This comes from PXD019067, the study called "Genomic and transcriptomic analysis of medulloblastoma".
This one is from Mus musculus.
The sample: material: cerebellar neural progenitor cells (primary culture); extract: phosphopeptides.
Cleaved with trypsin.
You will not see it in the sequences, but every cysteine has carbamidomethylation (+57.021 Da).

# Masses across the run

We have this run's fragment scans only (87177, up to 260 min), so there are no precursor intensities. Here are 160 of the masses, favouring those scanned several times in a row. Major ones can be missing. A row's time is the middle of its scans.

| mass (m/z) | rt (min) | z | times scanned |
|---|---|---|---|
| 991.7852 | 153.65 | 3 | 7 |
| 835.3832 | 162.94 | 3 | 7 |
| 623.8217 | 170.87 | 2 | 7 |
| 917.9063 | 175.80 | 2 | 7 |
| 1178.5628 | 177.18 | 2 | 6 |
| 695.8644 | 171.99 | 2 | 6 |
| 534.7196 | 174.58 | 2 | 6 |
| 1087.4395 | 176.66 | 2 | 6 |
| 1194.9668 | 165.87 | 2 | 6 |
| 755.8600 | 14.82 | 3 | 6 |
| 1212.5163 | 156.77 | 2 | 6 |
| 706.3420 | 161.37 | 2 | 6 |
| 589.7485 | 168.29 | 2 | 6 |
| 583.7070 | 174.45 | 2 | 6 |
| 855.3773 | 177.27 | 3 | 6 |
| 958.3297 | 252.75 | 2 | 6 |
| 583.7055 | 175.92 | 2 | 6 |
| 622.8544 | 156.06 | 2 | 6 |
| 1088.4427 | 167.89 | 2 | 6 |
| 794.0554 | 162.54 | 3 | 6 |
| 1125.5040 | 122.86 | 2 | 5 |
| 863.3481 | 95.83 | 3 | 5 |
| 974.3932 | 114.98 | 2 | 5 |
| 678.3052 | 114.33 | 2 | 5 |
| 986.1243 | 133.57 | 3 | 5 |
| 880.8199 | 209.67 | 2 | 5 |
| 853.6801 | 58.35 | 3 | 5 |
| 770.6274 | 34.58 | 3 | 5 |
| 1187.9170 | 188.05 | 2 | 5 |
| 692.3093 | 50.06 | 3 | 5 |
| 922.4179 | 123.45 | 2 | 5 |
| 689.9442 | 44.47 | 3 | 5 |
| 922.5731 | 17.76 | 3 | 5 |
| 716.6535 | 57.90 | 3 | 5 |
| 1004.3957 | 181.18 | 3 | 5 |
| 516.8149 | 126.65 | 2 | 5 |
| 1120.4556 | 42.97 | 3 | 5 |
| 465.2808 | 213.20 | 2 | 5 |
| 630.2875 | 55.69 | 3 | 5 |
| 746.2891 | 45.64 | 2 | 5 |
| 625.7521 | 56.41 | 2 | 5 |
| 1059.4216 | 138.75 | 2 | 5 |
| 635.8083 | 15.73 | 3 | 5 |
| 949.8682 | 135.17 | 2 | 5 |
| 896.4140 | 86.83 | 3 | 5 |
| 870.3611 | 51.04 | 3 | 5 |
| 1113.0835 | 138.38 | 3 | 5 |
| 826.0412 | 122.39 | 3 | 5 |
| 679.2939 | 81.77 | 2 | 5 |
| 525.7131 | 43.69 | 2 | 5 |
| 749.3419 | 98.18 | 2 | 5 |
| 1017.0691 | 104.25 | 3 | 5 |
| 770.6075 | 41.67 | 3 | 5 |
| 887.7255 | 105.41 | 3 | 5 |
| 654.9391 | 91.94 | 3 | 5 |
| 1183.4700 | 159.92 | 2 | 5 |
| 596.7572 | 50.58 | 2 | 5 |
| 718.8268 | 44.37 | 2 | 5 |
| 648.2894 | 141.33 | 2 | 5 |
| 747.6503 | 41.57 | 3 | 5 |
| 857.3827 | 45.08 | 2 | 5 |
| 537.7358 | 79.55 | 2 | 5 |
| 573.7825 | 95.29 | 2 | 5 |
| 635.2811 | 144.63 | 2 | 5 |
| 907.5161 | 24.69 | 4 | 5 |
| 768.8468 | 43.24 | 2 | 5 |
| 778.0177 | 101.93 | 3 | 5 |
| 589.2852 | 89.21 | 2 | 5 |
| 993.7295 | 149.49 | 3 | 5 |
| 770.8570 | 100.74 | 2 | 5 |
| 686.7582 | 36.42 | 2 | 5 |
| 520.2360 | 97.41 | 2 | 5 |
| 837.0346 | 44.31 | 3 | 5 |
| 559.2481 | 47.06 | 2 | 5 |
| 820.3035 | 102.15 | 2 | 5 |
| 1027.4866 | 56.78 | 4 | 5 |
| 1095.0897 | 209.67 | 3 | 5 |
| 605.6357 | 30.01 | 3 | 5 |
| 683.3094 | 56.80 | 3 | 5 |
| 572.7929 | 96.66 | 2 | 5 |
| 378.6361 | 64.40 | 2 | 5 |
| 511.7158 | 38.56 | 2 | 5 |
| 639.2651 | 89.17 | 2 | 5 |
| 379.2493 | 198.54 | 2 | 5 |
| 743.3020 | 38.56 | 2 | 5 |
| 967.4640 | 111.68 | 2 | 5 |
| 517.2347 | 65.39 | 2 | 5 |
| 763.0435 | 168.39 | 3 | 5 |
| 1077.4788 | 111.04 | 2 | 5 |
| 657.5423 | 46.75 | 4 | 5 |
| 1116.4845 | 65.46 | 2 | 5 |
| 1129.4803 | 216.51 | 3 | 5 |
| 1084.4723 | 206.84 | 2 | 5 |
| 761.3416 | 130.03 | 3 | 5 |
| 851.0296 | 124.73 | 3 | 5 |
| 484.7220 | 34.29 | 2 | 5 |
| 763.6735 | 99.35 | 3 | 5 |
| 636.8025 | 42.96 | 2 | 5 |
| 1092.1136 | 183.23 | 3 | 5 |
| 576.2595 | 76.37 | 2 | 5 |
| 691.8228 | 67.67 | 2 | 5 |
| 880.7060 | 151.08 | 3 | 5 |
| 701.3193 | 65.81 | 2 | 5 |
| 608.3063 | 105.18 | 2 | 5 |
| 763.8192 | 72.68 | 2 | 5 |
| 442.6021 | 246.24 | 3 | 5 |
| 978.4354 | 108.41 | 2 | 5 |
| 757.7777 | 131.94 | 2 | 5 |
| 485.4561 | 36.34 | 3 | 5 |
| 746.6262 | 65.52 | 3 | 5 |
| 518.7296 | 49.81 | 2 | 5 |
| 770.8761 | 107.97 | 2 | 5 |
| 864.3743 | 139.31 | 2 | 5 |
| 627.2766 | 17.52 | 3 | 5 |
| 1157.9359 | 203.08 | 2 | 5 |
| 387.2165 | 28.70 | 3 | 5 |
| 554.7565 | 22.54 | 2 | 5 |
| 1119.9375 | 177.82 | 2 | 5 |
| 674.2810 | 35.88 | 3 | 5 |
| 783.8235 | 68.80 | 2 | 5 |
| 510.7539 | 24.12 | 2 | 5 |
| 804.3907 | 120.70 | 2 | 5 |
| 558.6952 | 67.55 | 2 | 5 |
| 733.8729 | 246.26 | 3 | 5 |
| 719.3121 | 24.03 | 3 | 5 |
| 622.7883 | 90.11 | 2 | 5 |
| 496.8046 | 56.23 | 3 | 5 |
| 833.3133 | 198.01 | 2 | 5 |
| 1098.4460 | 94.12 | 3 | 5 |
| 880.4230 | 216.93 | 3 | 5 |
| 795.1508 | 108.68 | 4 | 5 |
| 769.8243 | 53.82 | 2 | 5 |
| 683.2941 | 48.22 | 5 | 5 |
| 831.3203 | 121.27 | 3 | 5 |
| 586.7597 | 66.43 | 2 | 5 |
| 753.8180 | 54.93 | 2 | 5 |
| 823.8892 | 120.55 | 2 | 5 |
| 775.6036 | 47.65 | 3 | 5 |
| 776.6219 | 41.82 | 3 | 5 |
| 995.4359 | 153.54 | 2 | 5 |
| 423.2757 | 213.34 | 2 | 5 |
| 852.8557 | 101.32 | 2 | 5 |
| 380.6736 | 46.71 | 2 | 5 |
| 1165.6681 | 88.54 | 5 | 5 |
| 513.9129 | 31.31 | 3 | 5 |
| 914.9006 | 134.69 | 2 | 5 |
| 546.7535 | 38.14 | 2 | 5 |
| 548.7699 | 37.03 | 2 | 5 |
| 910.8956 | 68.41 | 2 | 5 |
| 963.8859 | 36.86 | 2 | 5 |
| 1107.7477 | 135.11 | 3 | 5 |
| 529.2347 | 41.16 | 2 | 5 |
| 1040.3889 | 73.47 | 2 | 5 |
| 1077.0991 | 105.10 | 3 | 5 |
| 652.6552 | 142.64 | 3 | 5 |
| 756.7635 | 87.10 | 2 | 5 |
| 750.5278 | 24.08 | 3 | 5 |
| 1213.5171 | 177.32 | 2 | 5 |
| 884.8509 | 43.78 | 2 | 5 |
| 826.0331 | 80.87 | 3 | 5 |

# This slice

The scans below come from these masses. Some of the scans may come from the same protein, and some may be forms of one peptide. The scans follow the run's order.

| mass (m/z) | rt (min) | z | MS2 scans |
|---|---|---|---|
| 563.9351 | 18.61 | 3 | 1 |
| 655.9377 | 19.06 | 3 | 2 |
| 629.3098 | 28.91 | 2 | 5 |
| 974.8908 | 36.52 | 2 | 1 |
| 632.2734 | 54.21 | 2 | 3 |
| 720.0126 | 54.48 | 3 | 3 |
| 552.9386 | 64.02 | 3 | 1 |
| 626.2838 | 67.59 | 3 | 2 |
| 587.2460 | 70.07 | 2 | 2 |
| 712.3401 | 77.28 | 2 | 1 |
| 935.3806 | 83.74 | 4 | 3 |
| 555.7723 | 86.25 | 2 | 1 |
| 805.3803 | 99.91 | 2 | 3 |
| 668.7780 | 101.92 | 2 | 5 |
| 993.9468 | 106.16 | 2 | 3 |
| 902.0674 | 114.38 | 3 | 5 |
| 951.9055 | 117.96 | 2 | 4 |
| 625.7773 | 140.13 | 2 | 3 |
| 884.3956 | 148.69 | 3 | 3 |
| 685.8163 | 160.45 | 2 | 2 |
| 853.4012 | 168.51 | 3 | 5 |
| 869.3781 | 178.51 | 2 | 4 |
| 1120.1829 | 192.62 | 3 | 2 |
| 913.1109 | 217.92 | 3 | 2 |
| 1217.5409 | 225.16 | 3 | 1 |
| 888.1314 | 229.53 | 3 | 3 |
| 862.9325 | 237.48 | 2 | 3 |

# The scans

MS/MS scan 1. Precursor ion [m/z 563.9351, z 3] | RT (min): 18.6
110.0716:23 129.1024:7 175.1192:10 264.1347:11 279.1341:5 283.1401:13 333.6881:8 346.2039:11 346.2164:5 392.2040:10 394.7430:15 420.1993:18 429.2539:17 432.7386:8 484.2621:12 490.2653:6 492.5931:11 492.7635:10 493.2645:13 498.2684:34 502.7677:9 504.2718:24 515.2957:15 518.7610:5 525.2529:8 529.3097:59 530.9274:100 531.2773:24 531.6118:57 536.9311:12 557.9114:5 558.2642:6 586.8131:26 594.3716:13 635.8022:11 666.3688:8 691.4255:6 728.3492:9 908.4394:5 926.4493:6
Identified fragments:
y1 +R	175.1192
y5	529.3097
y6 +H	666.3688
y6++	333.6881
y8++ +PT	432.7386
y12++	635.8022
b3 +PGQ	283.1401
b4 +H	420.1993
y10-H3PO4++	502.7677
y12-H3PO4++	586.8131
b8-H3PO4	728.3492
b10-H3PO4	926.4493
a4	392.2040
parent-H3PO4+++	531.2773
parent-NH3+++	558.2642
imm H	110.0716
Best hit: PGQHPAAS(ph)PTHPGTVR [high, 90%]
From: Kinesin-1 heavy chain (Kif5b, Q61768)

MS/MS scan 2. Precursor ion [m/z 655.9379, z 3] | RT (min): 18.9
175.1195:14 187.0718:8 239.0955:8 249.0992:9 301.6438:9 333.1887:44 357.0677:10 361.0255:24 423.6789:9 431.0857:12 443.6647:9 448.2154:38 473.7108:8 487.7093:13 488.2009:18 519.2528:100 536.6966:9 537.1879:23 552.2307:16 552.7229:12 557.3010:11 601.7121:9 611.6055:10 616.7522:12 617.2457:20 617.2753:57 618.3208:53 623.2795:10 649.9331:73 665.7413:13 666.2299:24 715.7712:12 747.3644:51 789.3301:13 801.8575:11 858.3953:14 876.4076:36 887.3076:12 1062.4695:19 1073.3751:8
Identified fragments:
y1 +R	175.1195
y3 +SA	333.1887
y4 +D	448.2154
y5 +A	519.2528
y6 +V	618.3208
y7 +E	747.3644
y8 +E	876.4076
y10 +GE	1062.4695
y8-H2O	858.3953
y15-H3PO4++	801.8575
b2-NH3	249.0992
b7-NH3	887.3076
b7-H2O++	443.6647
b9-NH3	1073.3751
b9-H2O++	536.6966
b9-NH3++	537.1879
b10-NH3++	601.7121
b11-H2O++	665.7413
b11-NH3++	666.2299
b12-NH3++	715.7712
parent-H3PO4+++	623.2795
parent-H2O+++	649.9331
int. GE	187.0718
Best hit: QHRES(ph)GEGEEEVADSAR [very high, 99%]
From: Leucine-rich repeat-containing protein 47 (Lrrc47, Q505F5)

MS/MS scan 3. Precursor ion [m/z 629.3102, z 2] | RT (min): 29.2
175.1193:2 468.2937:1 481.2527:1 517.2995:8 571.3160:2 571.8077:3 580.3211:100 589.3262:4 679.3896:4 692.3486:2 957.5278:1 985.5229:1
Identified fragments:
y1 +R	175.1193
y4 +PPV	468.2937
y6 +PN	679.3896
y9++ +PTR	517.2995
b5-H3PO4	481.2527
b7-H3PO4	692.3486
b10-H3PO4	985.5229
parent-H3PO4++	580.3211
Best hit: GS(ph)PTRPNPPVR [high, 90%]
From: Dihydropyrimidinase-like 3 (Dpysl3, E9PWE8)

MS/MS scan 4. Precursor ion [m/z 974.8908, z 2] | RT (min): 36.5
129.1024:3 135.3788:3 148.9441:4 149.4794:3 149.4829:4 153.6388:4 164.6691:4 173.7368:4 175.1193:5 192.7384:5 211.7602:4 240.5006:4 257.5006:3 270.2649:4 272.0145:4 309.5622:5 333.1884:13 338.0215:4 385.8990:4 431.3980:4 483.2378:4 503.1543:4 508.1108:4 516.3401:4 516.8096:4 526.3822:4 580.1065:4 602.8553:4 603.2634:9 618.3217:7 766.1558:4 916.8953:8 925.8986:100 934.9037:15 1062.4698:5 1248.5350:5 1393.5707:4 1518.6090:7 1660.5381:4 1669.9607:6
Against scan 2, the neutral mass is about 17.02 Da lighter. The peaks in common include that scan's y1, y3, y6 and y10.
Identified fragments:
y1 +R	175.1193
y3 +SA	333.1884
y6 +VAD	618.3217
y10	1062.4698
y12 +GE	1248.5350
b5-H3PO4	603.2634
b14-H3PO4	1518.6090
parent-H3PO4++	925.8986
Best hit: (pyro)-QHRES(ph)GEGEEEVADSAR [high, 90%]
From: Leucine-rich repeat-containing protein 47 (Lrrc47, Q505F5)

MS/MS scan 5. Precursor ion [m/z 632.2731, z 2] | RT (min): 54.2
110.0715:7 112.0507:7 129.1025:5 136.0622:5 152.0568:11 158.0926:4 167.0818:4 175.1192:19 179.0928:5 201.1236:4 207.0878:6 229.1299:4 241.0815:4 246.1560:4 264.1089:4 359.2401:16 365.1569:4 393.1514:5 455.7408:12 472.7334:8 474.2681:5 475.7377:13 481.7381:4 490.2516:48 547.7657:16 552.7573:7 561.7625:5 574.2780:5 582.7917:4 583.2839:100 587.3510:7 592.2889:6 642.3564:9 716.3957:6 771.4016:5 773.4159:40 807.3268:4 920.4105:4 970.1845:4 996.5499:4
Identified fragments:
y1 +R	175.1192
y2 +A	246.1560
y3 +L	359.2401
y4 +D	474.2681
y5 +L	587.3510
y6 +E	716.3957
y7 +G	773.4159
y8++ +H	455.7408
y1-NH3	158.0926
y2-NH3	229.1299
y9-H3PO4++	490.2516
y10-H3PO4++	547.7657
b4-H3PO4	393.1514
b8-H3PO4	807.3268
b9-H3PO4	920.4105
parent-H3PO4++	583.2839
imm H	110.0715
Best hit: ADS(ph)HGELDLAR [very high, 99%]
From: Acyl-coenzyme A thioesterase 1 (Acot1, O55137) (or a close relative)

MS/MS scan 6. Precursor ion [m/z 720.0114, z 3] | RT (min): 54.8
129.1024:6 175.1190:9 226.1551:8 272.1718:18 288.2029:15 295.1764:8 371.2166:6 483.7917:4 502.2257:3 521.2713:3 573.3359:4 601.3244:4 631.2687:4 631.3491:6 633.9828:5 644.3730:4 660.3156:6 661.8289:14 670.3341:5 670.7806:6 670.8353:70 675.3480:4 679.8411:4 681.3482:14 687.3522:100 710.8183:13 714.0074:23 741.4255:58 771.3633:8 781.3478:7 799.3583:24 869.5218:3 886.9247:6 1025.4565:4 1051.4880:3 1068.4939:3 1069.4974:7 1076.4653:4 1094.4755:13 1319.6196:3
Identified fragments:
y1 +R	175.1190
y2 +I	288.2029
y5 +GVE	573.3359
y6 +A	644.3730
y7 +P	741.4255
y7++	371.2166
y8 +K	869.5218
y9++ +P	483.7917
y17+++	633.9828
b4	502.2257
b5 +E	631.2687
b7 +PA	799.3583
b9 +PE	1025.4565
y12-H3PO4++	631.3491
b7-H2O	781.3478
b10-H3PO4	1094.4755
b12-H3PO4	1319.6196
b12-H3PO4++	660.3156
b17-H3PO4++	886.9247
a7	771.3633
parent-H3PO4+++	687.3522
parent-H2O+++	714.0074
int. PK	226.1551
Best hit: EESREPAPES(ph)PKPAGVEIR [very high, 99%]
From: Dihydropyrimidinase-like 3 (Dpysl3, E9PWE8)

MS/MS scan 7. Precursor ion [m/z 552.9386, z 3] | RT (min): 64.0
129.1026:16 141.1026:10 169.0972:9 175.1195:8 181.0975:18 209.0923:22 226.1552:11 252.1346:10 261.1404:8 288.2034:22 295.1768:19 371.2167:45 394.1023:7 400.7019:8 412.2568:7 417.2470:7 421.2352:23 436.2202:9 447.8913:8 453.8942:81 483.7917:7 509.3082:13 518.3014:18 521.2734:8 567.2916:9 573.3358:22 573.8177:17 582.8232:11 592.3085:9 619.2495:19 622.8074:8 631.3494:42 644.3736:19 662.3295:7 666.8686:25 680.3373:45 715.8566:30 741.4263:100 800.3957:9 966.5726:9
Against scan 6, this peptide measures about 501.22 Da lighter. The peaks in common include that scan's y1, y2, y5, y6, y7, y7++ and y9++.
Identified fragments:
y1 +R	175.1195
y2 +I	288.2034
y3 +E	417.2470
y5 +GV	573.3358
y6 +A	644.3736
y7 +P	741.4263
y7++	371.2167
y9 +PK	966.5726
y9++	483.7917
y10++ +S(ph)	567.2916
y12++ +PE	680.3373
y12+++	453.8942
y13++ +A	715.8566
y10-H3PO4++	518.3014
y11-H3PO4++	582.8232
y11-H2O++	622.8074
y12-H3PO4++	631.3494
y13-H3PO4++	666.8686
b2-H2O	209.0923
int. PA-CO	141.1026
int. PA	169.0972
int. PK	226.1552
int. PES(ph)	394.1023
int. PES(ph)PK	619.2495
Best hit: EPAPES(ph)PKPAGVEIR [very high, 99%]
From: Dihydropyrimidinase-like 3 (Dpysl3, E9PWE8)

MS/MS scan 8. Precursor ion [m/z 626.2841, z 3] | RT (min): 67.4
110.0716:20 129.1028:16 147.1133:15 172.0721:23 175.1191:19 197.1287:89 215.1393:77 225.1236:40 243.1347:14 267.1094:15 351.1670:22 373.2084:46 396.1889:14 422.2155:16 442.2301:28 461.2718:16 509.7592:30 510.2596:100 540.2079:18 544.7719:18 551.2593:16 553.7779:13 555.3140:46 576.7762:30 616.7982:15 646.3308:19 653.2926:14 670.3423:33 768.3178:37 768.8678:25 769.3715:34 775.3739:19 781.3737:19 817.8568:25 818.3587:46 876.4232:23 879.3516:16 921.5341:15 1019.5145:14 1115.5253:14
Identified fragments:
y1 +K	147.1133
y3 +PE	373.2084
y4 +S(ph)	540.2079
y5 +L	653.2926
y6 +D	768.3178
y14++	817.8568
b2 +EL	243.1347
y1-H2O	129.1028
y4-H3PO4	442.2301
y5-H3PO4	555.3140
y6-H3PO4	670.3423
y7-NH3	879.3516
y10-H3PO4	1115.5253
y14-H3PO4++	768.8678
b2-H2O	225.1236
b4-H2O	396.1889
b5-NH3	510.2596
b6-H2O	646.3308
b7-H2O	775.3739
b8-H2O	876.4232
a2	215.1393
int. GN	172.0721
int. HE	267.1094
int. GNIH	422.2155
imm H	110.0716
y14-H3PO4++ iso1	769.3715
y14++ iso1	818.3587
Best hit: ELGNIHETSQDLS(ph)PEK [high, 90%]
From: Disks large-associated protein 5 (Dlgap5, Q8K4R9)

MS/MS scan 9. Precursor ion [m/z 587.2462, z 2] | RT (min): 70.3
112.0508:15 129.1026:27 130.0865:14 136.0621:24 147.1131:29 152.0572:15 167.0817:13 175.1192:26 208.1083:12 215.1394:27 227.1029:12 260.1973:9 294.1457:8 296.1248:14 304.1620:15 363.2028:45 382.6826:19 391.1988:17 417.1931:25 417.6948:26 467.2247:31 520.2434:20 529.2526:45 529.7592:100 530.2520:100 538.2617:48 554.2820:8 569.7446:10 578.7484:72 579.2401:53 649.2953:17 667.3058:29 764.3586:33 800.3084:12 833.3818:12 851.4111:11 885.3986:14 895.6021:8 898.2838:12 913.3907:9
Identified fragments:
y1 +R	175.1192
y2 +E	304.1620
y3 +Y	467.2247
y4 +A	538.2617
y5 +E	667.3058
y6 +P	764.3586
y6++	382.6826
y5-H2O	649.2953
y7-H3PO4	833.3818
y7-H3PO4++	417.1931
a2	215.1394
y7-H3PO4++ iso1	417.6948
Best hit: EIS(ph)PEAYER [very high, 99%]
From: Tubulin-folding cofactor B (Tbcb, Q9D1E6)

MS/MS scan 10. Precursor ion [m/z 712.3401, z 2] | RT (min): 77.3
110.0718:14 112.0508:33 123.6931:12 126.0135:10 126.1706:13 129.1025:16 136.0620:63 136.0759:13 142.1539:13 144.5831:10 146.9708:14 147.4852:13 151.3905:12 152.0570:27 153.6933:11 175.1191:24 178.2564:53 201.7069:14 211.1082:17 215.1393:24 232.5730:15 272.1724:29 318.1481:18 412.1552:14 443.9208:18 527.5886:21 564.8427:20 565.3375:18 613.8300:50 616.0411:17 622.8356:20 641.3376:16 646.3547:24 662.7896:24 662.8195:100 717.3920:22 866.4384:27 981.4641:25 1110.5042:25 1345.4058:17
Identified fragments:
y1 +R	175.1191
y6	646.3547
y8 +GY	866.4384
y9 +D	981.4641
y10 +E	1110.5042
a2	215.1393
imm Y	136.0759
Best hit: ELAEDGYSGVEVR [high, 90%]
From: Small ribosomal subunit protein uS3 (Rps3, P62908)

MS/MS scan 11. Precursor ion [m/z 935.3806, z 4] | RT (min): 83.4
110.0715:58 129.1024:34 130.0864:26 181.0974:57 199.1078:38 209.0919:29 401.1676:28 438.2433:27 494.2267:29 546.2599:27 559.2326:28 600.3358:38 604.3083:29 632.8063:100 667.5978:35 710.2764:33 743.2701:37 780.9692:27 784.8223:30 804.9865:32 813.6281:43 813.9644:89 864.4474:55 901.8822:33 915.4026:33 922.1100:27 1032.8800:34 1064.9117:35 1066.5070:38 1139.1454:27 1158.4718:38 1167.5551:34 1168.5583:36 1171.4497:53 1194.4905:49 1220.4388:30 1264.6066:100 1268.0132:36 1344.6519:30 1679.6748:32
Identified fragments:
y7	864.4474
y9 +SD	1066.5070
y10 +T	1167.5551
y11 +P	1264.6066
y11++	632.8063
y1-H2O	129.1024
y1-NH3	130.0864
y5-H2O	604.3083
b2-H2O	209.0919
a2	199.1078
int. PTSD	401.1676
imm H	110.0715
y10 iso1	1168.5583
Best hit: EPPDHGELGS(ph)HHCQDHSDEETPTSDELEQFAK [very low, 25%]; alternatively EPPDHGELGSHHCQDHSDEET(ph)PTSDELEQFAK [very low, 20%]; alternatively EPPDHGELGSHHCQDHS(ph)DEETPTSDELEQFAK [very low, 15%]
These differ only in where the modification sits.
From: POU domain, class 3, transcription factor 4 (Pou3f4, P62515), if the peptide is right

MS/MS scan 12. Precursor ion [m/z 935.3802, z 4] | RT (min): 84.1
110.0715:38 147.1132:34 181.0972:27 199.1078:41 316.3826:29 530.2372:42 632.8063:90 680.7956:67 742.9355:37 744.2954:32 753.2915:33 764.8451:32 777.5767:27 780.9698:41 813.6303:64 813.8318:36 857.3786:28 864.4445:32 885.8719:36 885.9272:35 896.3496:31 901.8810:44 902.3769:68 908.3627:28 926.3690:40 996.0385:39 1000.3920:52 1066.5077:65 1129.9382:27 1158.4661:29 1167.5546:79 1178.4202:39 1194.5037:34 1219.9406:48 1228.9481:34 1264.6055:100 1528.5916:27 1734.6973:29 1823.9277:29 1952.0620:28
Identified fragments:
y1 +K	147.1132
y7	864.4445
y9 +SD	1066.5077
y10 +T	1167.5546
y11 +P	1264.6055
y11++	632.8063
b7-H2O	744.2954
b8-H2O	857.3786
b16-H3PO4++	908.3627
b20-H2O++	1178.4202
b21-H2O++	1228.9481
a2	199.1078
imm H	110.0715
Best hit: EPPDHGELGS(ph)HHCQDHSDEETPTSDELEQFAK [very low, 30%]; alternatively EPPDHGELGSHHCQDHS(ph)DEETPTSDELEQFAK [very low, 15%]; alternatively EPPDHGELGSHHCQDHSDEET(ph)PTSDELEQFAK [very low, 15%]
These differ only in where the modification sits.
From: POU domain, class 3, transcription factor 4 (Pou3f4, P62515), if the peptide is right

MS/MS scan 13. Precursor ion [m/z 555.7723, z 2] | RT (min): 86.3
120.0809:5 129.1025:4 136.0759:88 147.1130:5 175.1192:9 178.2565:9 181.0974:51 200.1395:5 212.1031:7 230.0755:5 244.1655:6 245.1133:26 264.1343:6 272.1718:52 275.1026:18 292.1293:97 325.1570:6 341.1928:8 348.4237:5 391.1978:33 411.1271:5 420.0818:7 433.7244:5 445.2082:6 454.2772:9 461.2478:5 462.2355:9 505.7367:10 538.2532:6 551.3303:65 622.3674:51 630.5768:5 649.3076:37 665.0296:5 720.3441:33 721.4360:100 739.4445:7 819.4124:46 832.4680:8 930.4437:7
Identified fragments:
y1 +R	175.1192
y2 +P	272.1718
y5 +PLS(ph)	649.3076
y5++	325.1570
y6 +A	720.3441
y7 +V	819.4124
b2 +YQ	292.1293
b3 +V	391.1978
b4 +A	462.2355
y3-H3PO4	341.1928
y4-H3PO4	454.2772
y5-H3PO4	551.3303
y6-H3PO4	622.3674
y7-H3PO4	721.4360
y8-NH3	930.4437
b2-NH3	275.1026
b4-NH3	445.2082
a2	264.1343
imm Y	136.0759
Best hit: YQVAPLS(ph)PR [very high, 99%]
From: Disks large-associated protein 5 (Dlgap5, Q8K4R9)

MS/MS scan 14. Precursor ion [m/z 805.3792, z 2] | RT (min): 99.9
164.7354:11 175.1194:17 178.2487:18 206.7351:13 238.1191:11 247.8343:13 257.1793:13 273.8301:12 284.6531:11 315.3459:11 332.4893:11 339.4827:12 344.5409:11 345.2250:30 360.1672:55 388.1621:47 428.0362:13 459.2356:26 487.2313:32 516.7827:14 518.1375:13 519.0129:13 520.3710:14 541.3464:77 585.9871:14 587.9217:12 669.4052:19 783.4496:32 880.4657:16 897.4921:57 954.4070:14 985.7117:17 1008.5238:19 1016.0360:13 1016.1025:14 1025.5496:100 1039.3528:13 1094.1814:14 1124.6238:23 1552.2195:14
Identified fragments:
y1 +R	175.1194
y3 +GL	345.2250
y5 +PV	541.3464
y6 +Q	669.4052
y7 +N	783.4496
y8 +N	897.4921
y9 +Q	1025.5496
y10 +V	1124.6238
y8-NH3	880.4657
y9-NH3	1008.5238
b5-H3PO4	388.1621
b6-H3PO4	487.2313
Best hit: GGGS(ph)FVQNNQPVGLR [very high, 99%]
From: Kinesin-1 heavy chain (Kif5b, Q61768)

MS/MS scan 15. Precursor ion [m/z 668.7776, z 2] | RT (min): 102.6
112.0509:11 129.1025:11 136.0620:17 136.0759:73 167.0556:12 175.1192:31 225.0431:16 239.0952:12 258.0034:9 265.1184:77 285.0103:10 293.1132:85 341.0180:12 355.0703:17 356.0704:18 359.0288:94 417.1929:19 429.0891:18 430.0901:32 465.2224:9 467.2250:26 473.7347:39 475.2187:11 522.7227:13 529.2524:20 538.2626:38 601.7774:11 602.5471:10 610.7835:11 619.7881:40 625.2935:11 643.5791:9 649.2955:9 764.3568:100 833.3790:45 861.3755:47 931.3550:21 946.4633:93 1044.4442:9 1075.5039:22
Relative to scan 9, the neutral mass is about 163.06 Da heavier. The peaks in common include scan 9's y1, y3, y4 and y6.
Identified fragments:
y1 +R	175.1192
y3 +YE	467.2250
y4 +A	538.2626
y6 +PE	764.3568
y7 +S(ph)	931.3550
y8 +I	1044.4442
y8++	522.7227
b2 +YE	293.1132
y5-H2O	649.2955
y7-H3PO4	833.3790
y7-H3PO4++	417.1929
y8-H3PO4	946.4633
y8-H3PO4++	473.7347
y9-H3PO4	1075.5039
b4-H3PO4	475.2187
a2	265.1184
parent-H3PO4++	619.7881
imm Y	136.0759
Best hit: YEIS(ph)PEAYER [very high, 99%]
From: Tubulin-folding cofactor B (Tbcb, Q9D1E6)

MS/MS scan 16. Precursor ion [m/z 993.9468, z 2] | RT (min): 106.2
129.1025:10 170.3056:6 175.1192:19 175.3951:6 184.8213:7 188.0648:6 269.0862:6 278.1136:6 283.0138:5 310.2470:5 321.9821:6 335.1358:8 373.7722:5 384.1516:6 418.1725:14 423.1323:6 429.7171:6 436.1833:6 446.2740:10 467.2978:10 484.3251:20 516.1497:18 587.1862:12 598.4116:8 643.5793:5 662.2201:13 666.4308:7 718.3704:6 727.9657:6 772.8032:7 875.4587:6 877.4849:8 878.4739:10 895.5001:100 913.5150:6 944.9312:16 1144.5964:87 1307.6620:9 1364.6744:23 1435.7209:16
Identified fragments:
y1 +R	175.1192
y4 +ALS	446.2740
y8	875.4587
y11 +PTA	1144.5964
y12 +Y	1307.6620
y13 +G	1364.6744
y14 +A	1435.7209
y14++	718.3704
b7-H2O	662.2201
Best hit: EPS(ph)GTAGYPTAAQTEALSR [moderate, 75%]; alternatively EPSGT(ph)AGYPTAAQTEALSR [very low, 15%]
These differ only in where the modification sits.
From: Cytoplasmic tRNA 2-thiolation protein 2 (Ctu2, Q3U308)

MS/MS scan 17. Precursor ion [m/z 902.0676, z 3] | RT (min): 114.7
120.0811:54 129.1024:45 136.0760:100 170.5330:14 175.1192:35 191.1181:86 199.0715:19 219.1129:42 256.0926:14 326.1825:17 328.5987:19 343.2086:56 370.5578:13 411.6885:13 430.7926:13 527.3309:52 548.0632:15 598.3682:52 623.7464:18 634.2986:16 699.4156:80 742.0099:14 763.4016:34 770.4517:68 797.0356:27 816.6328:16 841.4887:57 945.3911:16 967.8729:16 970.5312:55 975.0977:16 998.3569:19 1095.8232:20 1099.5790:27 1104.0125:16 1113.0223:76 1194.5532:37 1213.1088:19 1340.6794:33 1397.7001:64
Identified fragments:
y1 +R	175.1192
y3 +PA	343.2086
y5 +AL	527.3309
y6 +A	598.3682
y7 +T	699.4156
y8 +A	770.4517
y9 +A	841.4887
y10 +E	970.5312
y11 +E	1099.5790
y14 +PGS	1340.6794
y15 +G	1397.7001
y16++ +K	763.4016
b2 +AF	219.1129
b18++	967.8729
y3-NH3	326.1825
y23-H3PO4++	1113.0223
y24-H3PO4++	1194.5532
a2	191.1181
imm F	120.0811
imm Y	136.0760
Best hit: AFYGS(ph)EEDEAKGPGSEEAATAALPAR [very high, 99%]
From: AP-3 complex subunit beta-2 (Ap3b2, Q9JME5)

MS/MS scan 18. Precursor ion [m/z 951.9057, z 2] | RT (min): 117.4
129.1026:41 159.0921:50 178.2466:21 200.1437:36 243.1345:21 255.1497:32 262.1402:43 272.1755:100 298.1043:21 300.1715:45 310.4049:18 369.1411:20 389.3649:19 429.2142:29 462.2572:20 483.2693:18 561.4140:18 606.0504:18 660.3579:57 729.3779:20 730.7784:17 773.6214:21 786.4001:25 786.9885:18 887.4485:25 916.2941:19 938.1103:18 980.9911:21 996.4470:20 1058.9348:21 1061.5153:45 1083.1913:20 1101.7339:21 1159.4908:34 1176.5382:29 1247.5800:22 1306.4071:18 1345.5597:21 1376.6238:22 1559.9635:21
Identified fragments:
y2 +DK	262.1402
y4 +SI	462.2572
y6 +PT	660.3579
y11	1159.4908
y13 +AD	1345.5597
b2 +WL	300.1715
b3 +E	429.2142
y1-H2O	129.1026
y7-H3PO4	729.3779
y8-H3PO4	786.4001
y9-H3PO4	887.4485
y11-H3PO4	1061.5153
y12-H3PO4	1176.5382
y13-H3PO4	1247.5800
y14-H3PO4	1376.6238
a2	272.1755
int. LE	243.1345
imm W	159.0921
Best hit: WLEEADSSTGS(ph)PTSIDK [very high, 98%]
From: POU domain, class 3, transcription factor 4 (Pou3f4, P62515) (or a close relative)

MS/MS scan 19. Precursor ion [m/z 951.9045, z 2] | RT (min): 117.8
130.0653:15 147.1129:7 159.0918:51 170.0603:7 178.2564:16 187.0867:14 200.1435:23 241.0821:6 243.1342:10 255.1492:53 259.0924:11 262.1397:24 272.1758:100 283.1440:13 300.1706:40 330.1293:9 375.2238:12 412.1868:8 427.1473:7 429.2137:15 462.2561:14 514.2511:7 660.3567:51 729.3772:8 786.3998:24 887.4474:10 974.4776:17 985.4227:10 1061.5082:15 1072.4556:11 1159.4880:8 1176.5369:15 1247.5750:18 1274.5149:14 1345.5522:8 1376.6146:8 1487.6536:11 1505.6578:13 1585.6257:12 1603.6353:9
The same precursor as scan 18 and at about the same time. Recurring here: that scan's b2, b3, y2, y4, y6, y11 and y13.
Identified fragments:
y1 +K	147.1129
y2 +D	262.1397
y3 +I	375.2238
y4 +S	462.2561
y6 +PT	660.3567
y9 +TGS(ph)	985.4227
y10 +S	1072.4556
y11 +S	1159.4880
y12 +D	1274.5149
y13 +A	1345.5522
y15 +EE	1603.6353
b2 +WL	300.1706
b3 +E	429.2137
y7-H3PO4	729.3772
y8-H3PO4	786.3998
y9-H3PO4	887.4474
y10-H3PO4	974.4776
y11-H3PO4	1061.5082
y12-H3PO4	1176.5369
y13-H3PO4	1247.5750
y14-H3PO4	1376.6146
y15-H3PO4	1505.6578
y15-H2O	1585.6257
a2	272.1758
int. EE-H2O	241.0821
int. LE	243.1342
int. EE	259.0924
int. EEA	330.1293
int. PTSID	514.2511
imm W	159.0918
Best hit: WLEEADSSTGS(ph)PTSIDK [very high, 98%]
From: POU domain, class 3, transcription factor 4 (Pou3f4, P62515) (or a close relative)

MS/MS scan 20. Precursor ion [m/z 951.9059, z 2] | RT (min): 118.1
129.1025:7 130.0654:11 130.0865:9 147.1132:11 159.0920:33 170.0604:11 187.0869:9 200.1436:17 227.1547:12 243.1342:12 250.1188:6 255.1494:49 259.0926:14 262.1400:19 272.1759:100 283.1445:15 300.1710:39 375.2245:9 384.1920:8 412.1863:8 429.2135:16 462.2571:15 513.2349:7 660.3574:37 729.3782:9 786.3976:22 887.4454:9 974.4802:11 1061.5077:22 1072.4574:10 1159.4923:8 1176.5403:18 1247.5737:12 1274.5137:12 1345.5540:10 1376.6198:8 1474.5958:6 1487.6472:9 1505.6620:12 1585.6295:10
The same precursor as scan 18. Recurring here: scan 18's b2, b3, y2, y4, y6, y11 and y13.
Identified fragments:
y1 +K	147.1132
y2 +D	262.1400
y3 +I	375.2245
y4 +S	462.2571
y6 +PT	660.3574
y10	1072.4574
y11 +S	1159.4923
y12 +D	1274.5137
y13 +A	1345.5540
y14 +E	1474.5958
b2 +WL	300.1710
b3 +E	429.2135
y1-H2O	129.1025
y1-NH3	130.0865
y7-H3PO4	729.3782
y8-H3PO4	786.3976
y9-H3PO4	887.4454
y10-H3PO4	974.4802
y11-H3PO4	1061.5077
y12-H3PO4	1176.5403
y13-H3PO4	1247.5737
y14-H3PO4	1376.6198
y15-H3PO4	1505.6620
y15-H2O	1585.6295
a2	272.1759
int. LE	243.1342
int. EE	259.0926
imm W	159.0920
Best hit: WLEEADSSTGS(ph)PTSIDK [very high, 98%]
From: POU domain, class 3, transcription factor 4 (Pou3f4, P62515) (or a close relative)

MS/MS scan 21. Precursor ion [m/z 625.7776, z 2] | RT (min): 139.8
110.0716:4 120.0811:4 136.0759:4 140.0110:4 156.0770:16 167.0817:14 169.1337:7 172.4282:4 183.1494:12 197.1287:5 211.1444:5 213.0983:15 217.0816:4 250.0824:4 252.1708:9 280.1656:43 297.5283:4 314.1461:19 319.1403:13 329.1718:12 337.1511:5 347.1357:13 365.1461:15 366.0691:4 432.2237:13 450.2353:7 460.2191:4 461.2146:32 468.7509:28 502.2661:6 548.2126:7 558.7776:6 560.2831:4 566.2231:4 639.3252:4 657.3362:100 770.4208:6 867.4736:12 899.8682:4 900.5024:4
Identified fragments:
y1 +H	156.0770
y2 +G	213.0983
y3 +T	314.1461
y4 +F	461.2146
y5 +V	560.2831
y6 +P	657.3362
y6++	329.1718
y7 +L	770.4208
y8 +P	867.4736
b2 +ES	217.0816
y6-H2O	639.3252
y9-H3PO4++	468.7509
b3-H2O	366.0691
int. PV-CO	169.1337
int. PL-CO	183.1494
int. PV	197.1287
int. PL	211.1444
int. PVFTG	502.2661
imm H	110.0716
imm F	120.0811
Best hit: ESS(ph)PLPVFTGH [very high, 99%]
From: Polynucleotide 5'-hydroxyl-kinase NOL9 (Nol9, Q3TZX8)

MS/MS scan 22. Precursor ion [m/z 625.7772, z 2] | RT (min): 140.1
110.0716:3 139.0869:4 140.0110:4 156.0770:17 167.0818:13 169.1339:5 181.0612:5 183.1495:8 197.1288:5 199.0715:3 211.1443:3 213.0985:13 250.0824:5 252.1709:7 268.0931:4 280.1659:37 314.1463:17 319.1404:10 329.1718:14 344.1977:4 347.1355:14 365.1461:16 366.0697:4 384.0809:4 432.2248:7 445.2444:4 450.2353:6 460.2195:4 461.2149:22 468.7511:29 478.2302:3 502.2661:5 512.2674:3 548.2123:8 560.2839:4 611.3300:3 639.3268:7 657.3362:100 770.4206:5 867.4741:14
The same precursor as scan 21 and at about the same time. Recurring here: that scan's y2, y3, y4, y5, y6, y6++, y7 and y8.
Identified fragments:
y1 +H	156.0770
y2 +G	213.0985
y3 +T	314.1463
y4 +F	461.2149
y5 +V	560.2839
y6 +P	657.3362
y6++	329.1718
y7 +L	770.4206
y8 +P	867.4741
b3 +ESS(ph)	384.0809
y6-H2O	639.3268
y9-H3PO4++	468.7511
y10-H3PO4++	512.2674
b2-H2O	199.0715
b3-H2O	366.0697
int. PV-CO	169.1339
int. PL-CO	183.1495
int. PV	197.1288
int. PL	211.1443
int. PVF	344.1977
int. PVFT	445.2444
int. PVFTG	502.2661
imm H	110.0716
Best hit: ESS(ph)PLPVFTGH [high, 95%]
From: Polynucleotide 5'-hydroxyl-kinase NOL9 (Nol9, Q3TZX8)

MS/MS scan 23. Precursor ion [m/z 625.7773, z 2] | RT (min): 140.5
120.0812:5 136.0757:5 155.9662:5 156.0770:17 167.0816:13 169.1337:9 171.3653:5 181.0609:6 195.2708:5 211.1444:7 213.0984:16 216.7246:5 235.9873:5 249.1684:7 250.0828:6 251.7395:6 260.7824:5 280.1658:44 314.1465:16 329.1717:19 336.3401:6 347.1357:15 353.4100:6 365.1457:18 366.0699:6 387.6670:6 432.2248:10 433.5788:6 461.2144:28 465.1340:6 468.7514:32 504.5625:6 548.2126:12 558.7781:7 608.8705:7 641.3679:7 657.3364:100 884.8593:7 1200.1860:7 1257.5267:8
The same precursor as scan 22 and at about the same time. Recurring here: scan 22's y1, y2, y3, y4, y6 and y6++.
Identified fragments:
y1 +H	156.0770
y2 +G	213.0984
y3 +T	314.1465
y4 +F	461.2144
y6 +PV	657.3364
y6++	329.1717
y9-H3PO4++	468.7514
b3-H2O	366.0699
int. PL	211.1444
imm F	120.0812
Best hit: ESS(ph)PLPVFTGH [very high, 98%]
From: Polynucleotide 5'-hydroxyl-kinase NOL9 (Nol9, Q3TZX8)

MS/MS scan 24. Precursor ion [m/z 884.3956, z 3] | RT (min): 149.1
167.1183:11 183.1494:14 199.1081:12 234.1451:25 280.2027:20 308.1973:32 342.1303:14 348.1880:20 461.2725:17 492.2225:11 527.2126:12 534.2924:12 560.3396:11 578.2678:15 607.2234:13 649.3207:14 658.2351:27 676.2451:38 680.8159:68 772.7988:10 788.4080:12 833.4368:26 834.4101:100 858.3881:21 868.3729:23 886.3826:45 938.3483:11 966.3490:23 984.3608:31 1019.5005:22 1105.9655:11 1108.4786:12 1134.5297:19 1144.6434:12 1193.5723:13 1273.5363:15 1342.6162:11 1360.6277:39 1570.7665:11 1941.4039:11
Identified fragments:
y2 +SK	234.1451
y3 +N	348.1880
y4 +I	461.2725
y5 +V	560.3396
y8 +GSE	833.4368
y10 +GE	1019.5005
y11 +D	1134.5297
y13 +PE	1360.6277
y13++	680.8159
y15 +PL	1570.7665
y16++ +P	834.4101
b5	607.2234
b8 +S(ph)PL	984.3608
y13-H2O	1342.6162
b6-H3PO4	676.2451
b8-H3PO4	886.3826
b8-H2O	966.3490
b9-H3PO4++	492.2225
b11-H3PO4	1193.5723
b11-H2O	1273.5363
int. PLP	308.1973
int. PED	342.1303
int. PPLPE	534.2924
int. PPLPED	649.3207
Best hit: ERS(ph)PGS(ph)PLPPLPEDGEGSEVINSK [very high, 99%]
From: Protein lin-37 homolog (Lin37, Q9D8N6)

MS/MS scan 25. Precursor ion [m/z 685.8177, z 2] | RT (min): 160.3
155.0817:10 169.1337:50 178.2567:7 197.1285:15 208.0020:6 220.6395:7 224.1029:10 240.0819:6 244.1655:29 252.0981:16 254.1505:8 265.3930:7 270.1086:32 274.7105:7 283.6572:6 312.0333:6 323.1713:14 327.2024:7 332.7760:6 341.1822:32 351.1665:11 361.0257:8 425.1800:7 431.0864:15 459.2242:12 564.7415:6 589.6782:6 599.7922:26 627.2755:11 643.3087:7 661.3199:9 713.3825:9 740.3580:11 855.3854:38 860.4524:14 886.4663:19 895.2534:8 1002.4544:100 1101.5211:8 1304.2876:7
Identified fragments:
y2 +PK	244.1655
y3 +T(ph)	425.1800
y5 +TT	627.2755
y6 +L	740.3580
y7 +D	855.3854
y8 +F	1002.4544
y9 +V	1101.5211
y10++ +P	599.7922
b3 +DGP	270.1086
y3-H3PO4	327.2024
b3-H2O	252.0981
b4-H2O	351.1665
int. GP	155.0817
int. PV-CO	169.1337
int. PV	197.1285
int. GPV	254.1505
int. PVFD	459.2242
Best hit: DGPVFDLTTT(ph)PK [very high, 98%]
From: Dihydropyrimidinase-like 3 (Dpysl3, E9PWE8)

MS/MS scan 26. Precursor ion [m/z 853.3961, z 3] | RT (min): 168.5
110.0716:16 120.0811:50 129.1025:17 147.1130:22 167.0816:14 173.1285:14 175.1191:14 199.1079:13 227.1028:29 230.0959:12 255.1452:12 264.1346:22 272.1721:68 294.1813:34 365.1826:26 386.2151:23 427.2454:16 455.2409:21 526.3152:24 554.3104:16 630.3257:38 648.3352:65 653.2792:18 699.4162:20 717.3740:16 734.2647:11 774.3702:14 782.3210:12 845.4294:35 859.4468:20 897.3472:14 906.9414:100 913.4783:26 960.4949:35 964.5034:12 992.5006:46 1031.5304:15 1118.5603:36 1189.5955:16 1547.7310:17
Identified fragments:
y1 +R	175.1191
y2 +P	272.1721
y3 +N	386.2151
y6 +SLL	699.4162
y7 +C	859.4468
y8 +T	960.4949
y9 +A	1031.5304
y10 +S	1118.5603
y11 +A	1189.5955
y14 +PCT	1547.7310
y14++	774.3702
y17++ +PPA	906.9414
y2-NH3	255.1452
b2-H3PO4	167.0816
b3-H3PO4	264.1346
b4-H3PO4	365.1826
b7-H3PO4	648.3352
b10-H3PO4	913.4783
int. PT	199.1079
int. VPP	294.1813
Best hit: S(ph)PPTPSVPPAPCTASATCSLLNPR [high, 90%]; alternatively SPPT(ph)PSVPPAPCTASATCSLLNPR [very low, 5%]
These differ only in where the modification sits.
From: Polynucleotide 5'-hydroxyl-kinase NOL9 (Nol9, Q3TZX8)

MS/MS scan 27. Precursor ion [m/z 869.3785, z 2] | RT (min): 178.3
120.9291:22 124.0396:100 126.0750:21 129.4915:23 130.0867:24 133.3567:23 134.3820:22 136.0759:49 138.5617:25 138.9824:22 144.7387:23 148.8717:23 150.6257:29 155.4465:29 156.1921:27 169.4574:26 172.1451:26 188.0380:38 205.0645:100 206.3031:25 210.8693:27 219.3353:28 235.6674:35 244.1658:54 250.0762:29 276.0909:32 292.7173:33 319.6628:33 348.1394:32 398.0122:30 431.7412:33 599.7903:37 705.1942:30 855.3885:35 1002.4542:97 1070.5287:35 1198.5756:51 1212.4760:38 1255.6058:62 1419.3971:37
Relative to scan 25, this peptide measures about 367.12 Da heavier. Recurring here: that scan's y2, y7, y8 and y10++.
Identified fragments:
y2 +PK	244.1658
y7	855.3885
y8 +F	1002.4542
y10 +PV	1198.5756
y10++	599.7903
y11 +G	1255.6058
b2 +GM(ox)	205.0645
y1-NH3	130.0867
imm Y	136.0759
Best hit: GM(ox)YDGPVFDLTTT(ph)PK [low, 55%]; alternatively GM(ox)YDGPVFDLT(ph)TTPK [very low, 15%]; alternatively GM(ox)YDGPVFDLTT(ph)TPK [very low, 15%]
These differ only in where the modification sits.
From: Dihydropyrimidinase-like 3 (Dpysl3, E9PWE8)

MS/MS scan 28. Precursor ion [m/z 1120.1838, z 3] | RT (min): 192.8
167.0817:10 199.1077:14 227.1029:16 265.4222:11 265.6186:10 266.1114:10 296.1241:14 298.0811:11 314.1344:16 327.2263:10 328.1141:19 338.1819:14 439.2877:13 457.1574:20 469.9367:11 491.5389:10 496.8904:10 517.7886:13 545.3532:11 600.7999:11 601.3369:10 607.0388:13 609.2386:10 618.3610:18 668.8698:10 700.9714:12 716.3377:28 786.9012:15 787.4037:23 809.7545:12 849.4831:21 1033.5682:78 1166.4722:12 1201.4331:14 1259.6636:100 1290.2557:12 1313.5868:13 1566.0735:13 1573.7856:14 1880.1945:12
Identified fragments:
y2 +YR	338.1819
y7	849.4831
y9 +PS	1033.5682
y11 +PE	1259.6636
y14++ +PSE	786.9012
b6	716.3377
b6-H3PO4	618.3610
int. TP	199.1077
int. PE	227.1029
int. TPD-H2O	296.1241
int. TPD	314.1344
int. PDD	328.1141
int. PDDE	457.1574
y14++ iso1	787.4037
Best hit: IPS(ph)PLQPETEGTPDDEPSEPEPSPSTLIYR [low, 60%]
From: Protein lin-37 homolog (Lin37, Q9D8N6), if the peptide is right

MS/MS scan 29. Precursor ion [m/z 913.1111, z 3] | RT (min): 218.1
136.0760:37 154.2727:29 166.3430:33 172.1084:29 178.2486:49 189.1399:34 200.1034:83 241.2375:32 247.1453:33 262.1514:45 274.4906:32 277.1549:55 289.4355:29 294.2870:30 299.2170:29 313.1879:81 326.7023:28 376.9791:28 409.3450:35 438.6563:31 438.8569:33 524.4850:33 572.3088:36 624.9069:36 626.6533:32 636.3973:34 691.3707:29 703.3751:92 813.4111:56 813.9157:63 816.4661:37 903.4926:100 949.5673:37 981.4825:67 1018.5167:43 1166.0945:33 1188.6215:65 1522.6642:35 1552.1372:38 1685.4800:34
Identified fragments:
y2 +SR	262.1514
y6	703.3751
y7 +L	816.4661
y8 +S	903.4926
y9 +D	1018.5167
y11 +GL	1188.6215
y15++	813.4111
b2 +AQ	200.1034
b3 +L	313.1879
b5-NH3	572.3088
a2	172.1084
int. LY	277.1549
imm Y	136.0760
y15++ iso1	813.9157
Best hit: AQLYLAPTSS(ph)PPNEGLDSLAQELSR [low, 60%]; alternatively AQLYLAPTS(ph)SPPNEGLDSLAQELSR [very low, 10%]; alternatively AQLYLAPT(ph)SSPPNEGLDSLAQELSR [very low, 10%]; alternatively AQLY(ph)LAPTSSPPNEGLDSLAQELSR [very low, 10%]
These differ only in where the modification sits.
From: Centrobin (Cntrob, Q8CB62)

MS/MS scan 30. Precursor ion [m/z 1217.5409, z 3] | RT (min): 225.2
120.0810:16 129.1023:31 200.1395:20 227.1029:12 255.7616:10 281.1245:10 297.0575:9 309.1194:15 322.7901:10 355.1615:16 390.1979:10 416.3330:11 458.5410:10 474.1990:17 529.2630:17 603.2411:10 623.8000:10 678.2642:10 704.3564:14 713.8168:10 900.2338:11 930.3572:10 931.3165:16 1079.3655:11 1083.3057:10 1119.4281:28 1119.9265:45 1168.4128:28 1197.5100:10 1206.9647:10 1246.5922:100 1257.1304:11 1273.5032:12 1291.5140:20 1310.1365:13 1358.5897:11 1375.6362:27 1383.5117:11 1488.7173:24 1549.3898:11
Identified fragments:
y3 +NEK	390.1979
y6 +SNL	704.3564
y11	1246.5922
y11++	623.8000
y12 +E	1375.6362
y13 +L	1488.7173
y1-H2O	129.1023
b5-H3PO4	474.1990
b6-H3PO4	603.2411
b10-H3PO4	1079.3655
b12-H3PO4	1291.5140
int. PEQ	355.1615
imm F	120.0810
Best hit: EGS(ph)AFEDDDMLVSTSASNLLLEPEQSTSNLNEK [low, 40%]; alternatively EGSAFEDDDMLVSTS(ph)ASNLLLEPEQSTSNLNEK [very low, 15%]; alternatively EGSAFEDDDMLVSTSAS(ph)NLLLEPEQSTSNLNEK [very low, 15%]; alternatively EGSAFEDDDMLVS(ph)TSASNLLLEPEQSTSNLNEK [very low, 10%]
These differ only in where the modification sits.
From: Double-strand-break repair protein rad21 homolog (Rad21, Q61550)

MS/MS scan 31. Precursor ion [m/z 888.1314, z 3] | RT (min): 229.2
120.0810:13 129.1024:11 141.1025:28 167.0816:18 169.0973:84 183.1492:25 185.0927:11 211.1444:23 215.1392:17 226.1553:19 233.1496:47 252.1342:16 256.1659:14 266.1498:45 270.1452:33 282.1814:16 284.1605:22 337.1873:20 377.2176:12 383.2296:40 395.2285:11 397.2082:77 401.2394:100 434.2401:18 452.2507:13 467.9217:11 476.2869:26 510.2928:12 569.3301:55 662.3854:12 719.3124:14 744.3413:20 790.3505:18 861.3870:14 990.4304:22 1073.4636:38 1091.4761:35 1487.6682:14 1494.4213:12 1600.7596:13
Identified fragments:
y2 +TL	233.1496
y4 +PA	401.2394
y6 +PA	569.3301
b2 +KP	226.1553
b6	719.3124
b7 +A	790.3505
b8 +A	861.3870
b9 +E	990.4304
b10 +T	1091.4761
b14	1487.6682
b14++	744.3413
b15 +L	1600.7596
y2-H2O	215.1392
y4-H2O	383.2296
b10-H2O	1073.4636
int. PA-CO	141.1025
int. PS-H2O	167.0816
int. PA	169.0973
int. LP-CO	183.1492
int. PS	185.0927
int. LP	211.1444
int. TPA-H2O	252.1342
int. PAP	266.1498
int. TPA	270.1452
int. PAL	282.1814
int. PSV	284.1605
int. PAPA	337.1873
int. PLPS	395.2285
int. PALD	397.2082
int. PSVPA	452.2507
int. PALDL	510.2928
Best hit: KPS(ph)PTQAAETPALDLPLPSVPAPATL [moderate, 80%]; alternatively KPSPT(ph)QAAETPALDLPLPSVPAPATL [very low, 10%]
These differ only in where the modification sits.
From: Negative elongation factor B (Nelfb, Q8C4Y3)

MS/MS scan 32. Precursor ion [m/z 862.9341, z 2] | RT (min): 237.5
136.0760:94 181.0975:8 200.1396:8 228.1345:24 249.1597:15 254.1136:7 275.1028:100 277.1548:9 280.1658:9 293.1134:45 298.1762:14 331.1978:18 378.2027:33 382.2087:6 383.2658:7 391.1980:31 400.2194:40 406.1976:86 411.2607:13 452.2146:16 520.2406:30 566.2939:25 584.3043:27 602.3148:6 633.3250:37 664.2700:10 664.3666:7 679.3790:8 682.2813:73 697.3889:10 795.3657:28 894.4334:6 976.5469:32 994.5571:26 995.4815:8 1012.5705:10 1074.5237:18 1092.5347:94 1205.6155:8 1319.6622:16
Identified fragments:
y3 +PSK	331.1978
y6 +PSS(ph)	682.2813
y7 +L	795.3657
y8 +V	894.4334
y9 +T	995.4815
y10 +P	1092.5347
y11 +L	1205.6155
y12 +N	1319.6622
b2 +(ac)-SY	293.1134
b3 +I	406.1976
b4 +N	520.2406
b5 +L	633.3250
y4-H3PO4	400.2194
y6-H3PO4	584.3043
y6-H2O	664.2700
y7-H3PO4	697.3889
y10-H3PO4	994.5571
y10-H2O	1074.5237
b2-H2O	275.1028
a3	378.2027
int. IN-CO	200.1396
int. IN	228.1345
int. YI-CO	249.1597
int. YI	277.1548
int. PTV-H2O	280.1658
int. PTV	298.1762
int. YIN	391.1980
int. LPTV	411.2607
imm Y	136.0760
Best hit: (ac)-SYINLPTVLPSS(ph)PSK [high, 95%]
From: Thymidine kinase, cytosolic (Tk1, P04184)

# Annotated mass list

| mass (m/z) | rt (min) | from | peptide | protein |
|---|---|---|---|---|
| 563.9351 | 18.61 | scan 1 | PGQHPAAS(ph)PTHPGTVR | Kif5b |
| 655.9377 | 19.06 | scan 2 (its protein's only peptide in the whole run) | QHRES(ph)GEGEEEVADSAR | Lrrc47 (rests on one peptide) |
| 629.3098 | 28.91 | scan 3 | GS(ph)PTRPNPPVR | Dpysl3 |
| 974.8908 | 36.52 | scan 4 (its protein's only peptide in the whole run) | (pyro)-QHRES(ph)GEGEEEVADSAR | Lrrc47 (rests on one peptide) |
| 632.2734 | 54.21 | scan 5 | ADS(ph)HGELDLAR | Acot1 (or a close relative) |
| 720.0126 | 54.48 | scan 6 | EESREPAPES(ph)PKPAGVEIR | Dpysl3 |
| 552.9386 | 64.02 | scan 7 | EPAPES(ph)PKPAGVEIR | Dpysl3 |
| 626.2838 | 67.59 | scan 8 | ELGNIHETSQDLS(ph)PEK | Dlgap5 |
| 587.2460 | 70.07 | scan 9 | EIS(ph)PEAYER | Tbcb |
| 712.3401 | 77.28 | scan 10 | ELAEDGYSGVEVR | Rps3 |
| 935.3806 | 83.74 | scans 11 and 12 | EPPDHGELGS(ph)HHCQDHSDEETPTSDELEQFAK (only a guess) | Pou3f4, if the peptide is right |
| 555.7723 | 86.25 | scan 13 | YQVAPLS(ph)PR | Dlgap5 |
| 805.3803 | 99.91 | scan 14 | GGGS(ph)FVQNNQPVGLR | Kif5b |
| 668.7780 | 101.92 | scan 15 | YEIS(ph)PEAYER | Tbcb |
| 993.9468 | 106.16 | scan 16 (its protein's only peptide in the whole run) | EPS(ph)GTAGYPTAAQTEALSR (site uncertain) | Ctu2 (rests on one peptide) |
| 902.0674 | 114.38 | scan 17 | AFYGS(ph)EEDEAKGPGSEEAATAALPAR | Ap3b2 |
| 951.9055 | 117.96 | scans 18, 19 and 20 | WLEEADSSTGS(ph)PTSIDK | Pou3f4 (or a close relative) |
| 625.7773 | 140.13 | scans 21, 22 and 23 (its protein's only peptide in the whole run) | ESS(ph)PLPVFTGH | Nol9 (rests on one peptide) |
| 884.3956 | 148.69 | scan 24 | ERS(ph)PGS(ph)PLPPLPEDGEGSEVINSK | Lin37 |
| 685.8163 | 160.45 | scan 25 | DGPVFDLTTT(ph)PK | Dpysl3 |
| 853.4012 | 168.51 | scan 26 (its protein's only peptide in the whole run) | S(ph)PPTPSVPPAPCTASATCSLLNPR (site uncertain) | Nol9 (rests on one peptide) |
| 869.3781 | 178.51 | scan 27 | GM(ox)YDGPVFDLTTT(ph)PK (site uncertain) | Dpysl3 |
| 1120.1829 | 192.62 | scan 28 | IPS(ph)PLQPETEGTPDDEPSEPEPSPSTLIYR (uncertain) | Lin37, if the peptide is right |
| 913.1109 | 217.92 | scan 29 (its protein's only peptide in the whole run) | AQLYLAPTSS(ph)PPNEGLDSLAQELSR (site uncertain) | Cntrob (rests on one peptide) |
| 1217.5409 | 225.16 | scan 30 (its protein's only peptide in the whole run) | EGS(ph)AFEDDDMLVSTSASNLLLEPEQSTSNLNEK (site uncertain) | Rad21 (rests on one peptide) |
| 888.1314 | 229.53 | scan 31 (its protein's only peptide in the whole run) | KPS(ph)PTQAAETPALDLPLPSVPAPATL (site uncertain) | Nelfb (rests on one peptide) |
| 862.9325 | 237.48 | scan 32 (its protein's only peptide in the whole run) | (ac)-SYINLPTVLPSS(ph)PSK | Tk1 (rests on one peptide) |

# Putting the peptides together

- Scans 1 and 14: 2 peptides of Kinesin-1 heavy chain (Kif5b, Q61768). These scans cover residues 926-956 of its 963 residues.
- Scans 3, 6, 7, 25 and 27: 5 peptides of Dihydropyrimidinase-like 3 (Dpysl3, E9PWE8). These scans cover residues 92-110, 610-624 and 634-644 of its 683 residues.
- Scans 8 and 13: 2 peptides of Disks large-associated protein 5 (Dlgap5, Q8K4R9). These scans cover residues 58-73 and 322-330 of its 808 residues.
- Scans 9 and 15: 2 peptides of Tubulin-folding cofactor B (Tbcb, Q9D1E6). These scans cover residues 107-116 of its 244 residues.
- Scans 21, 22, 23 and 26: 2 peptides of Polynucleotide 5'-hydroxyl-kinase NOL9 (Nol9, Q3TZX8). These scans cover residues 88-111 and 501-511 of its 714 residues.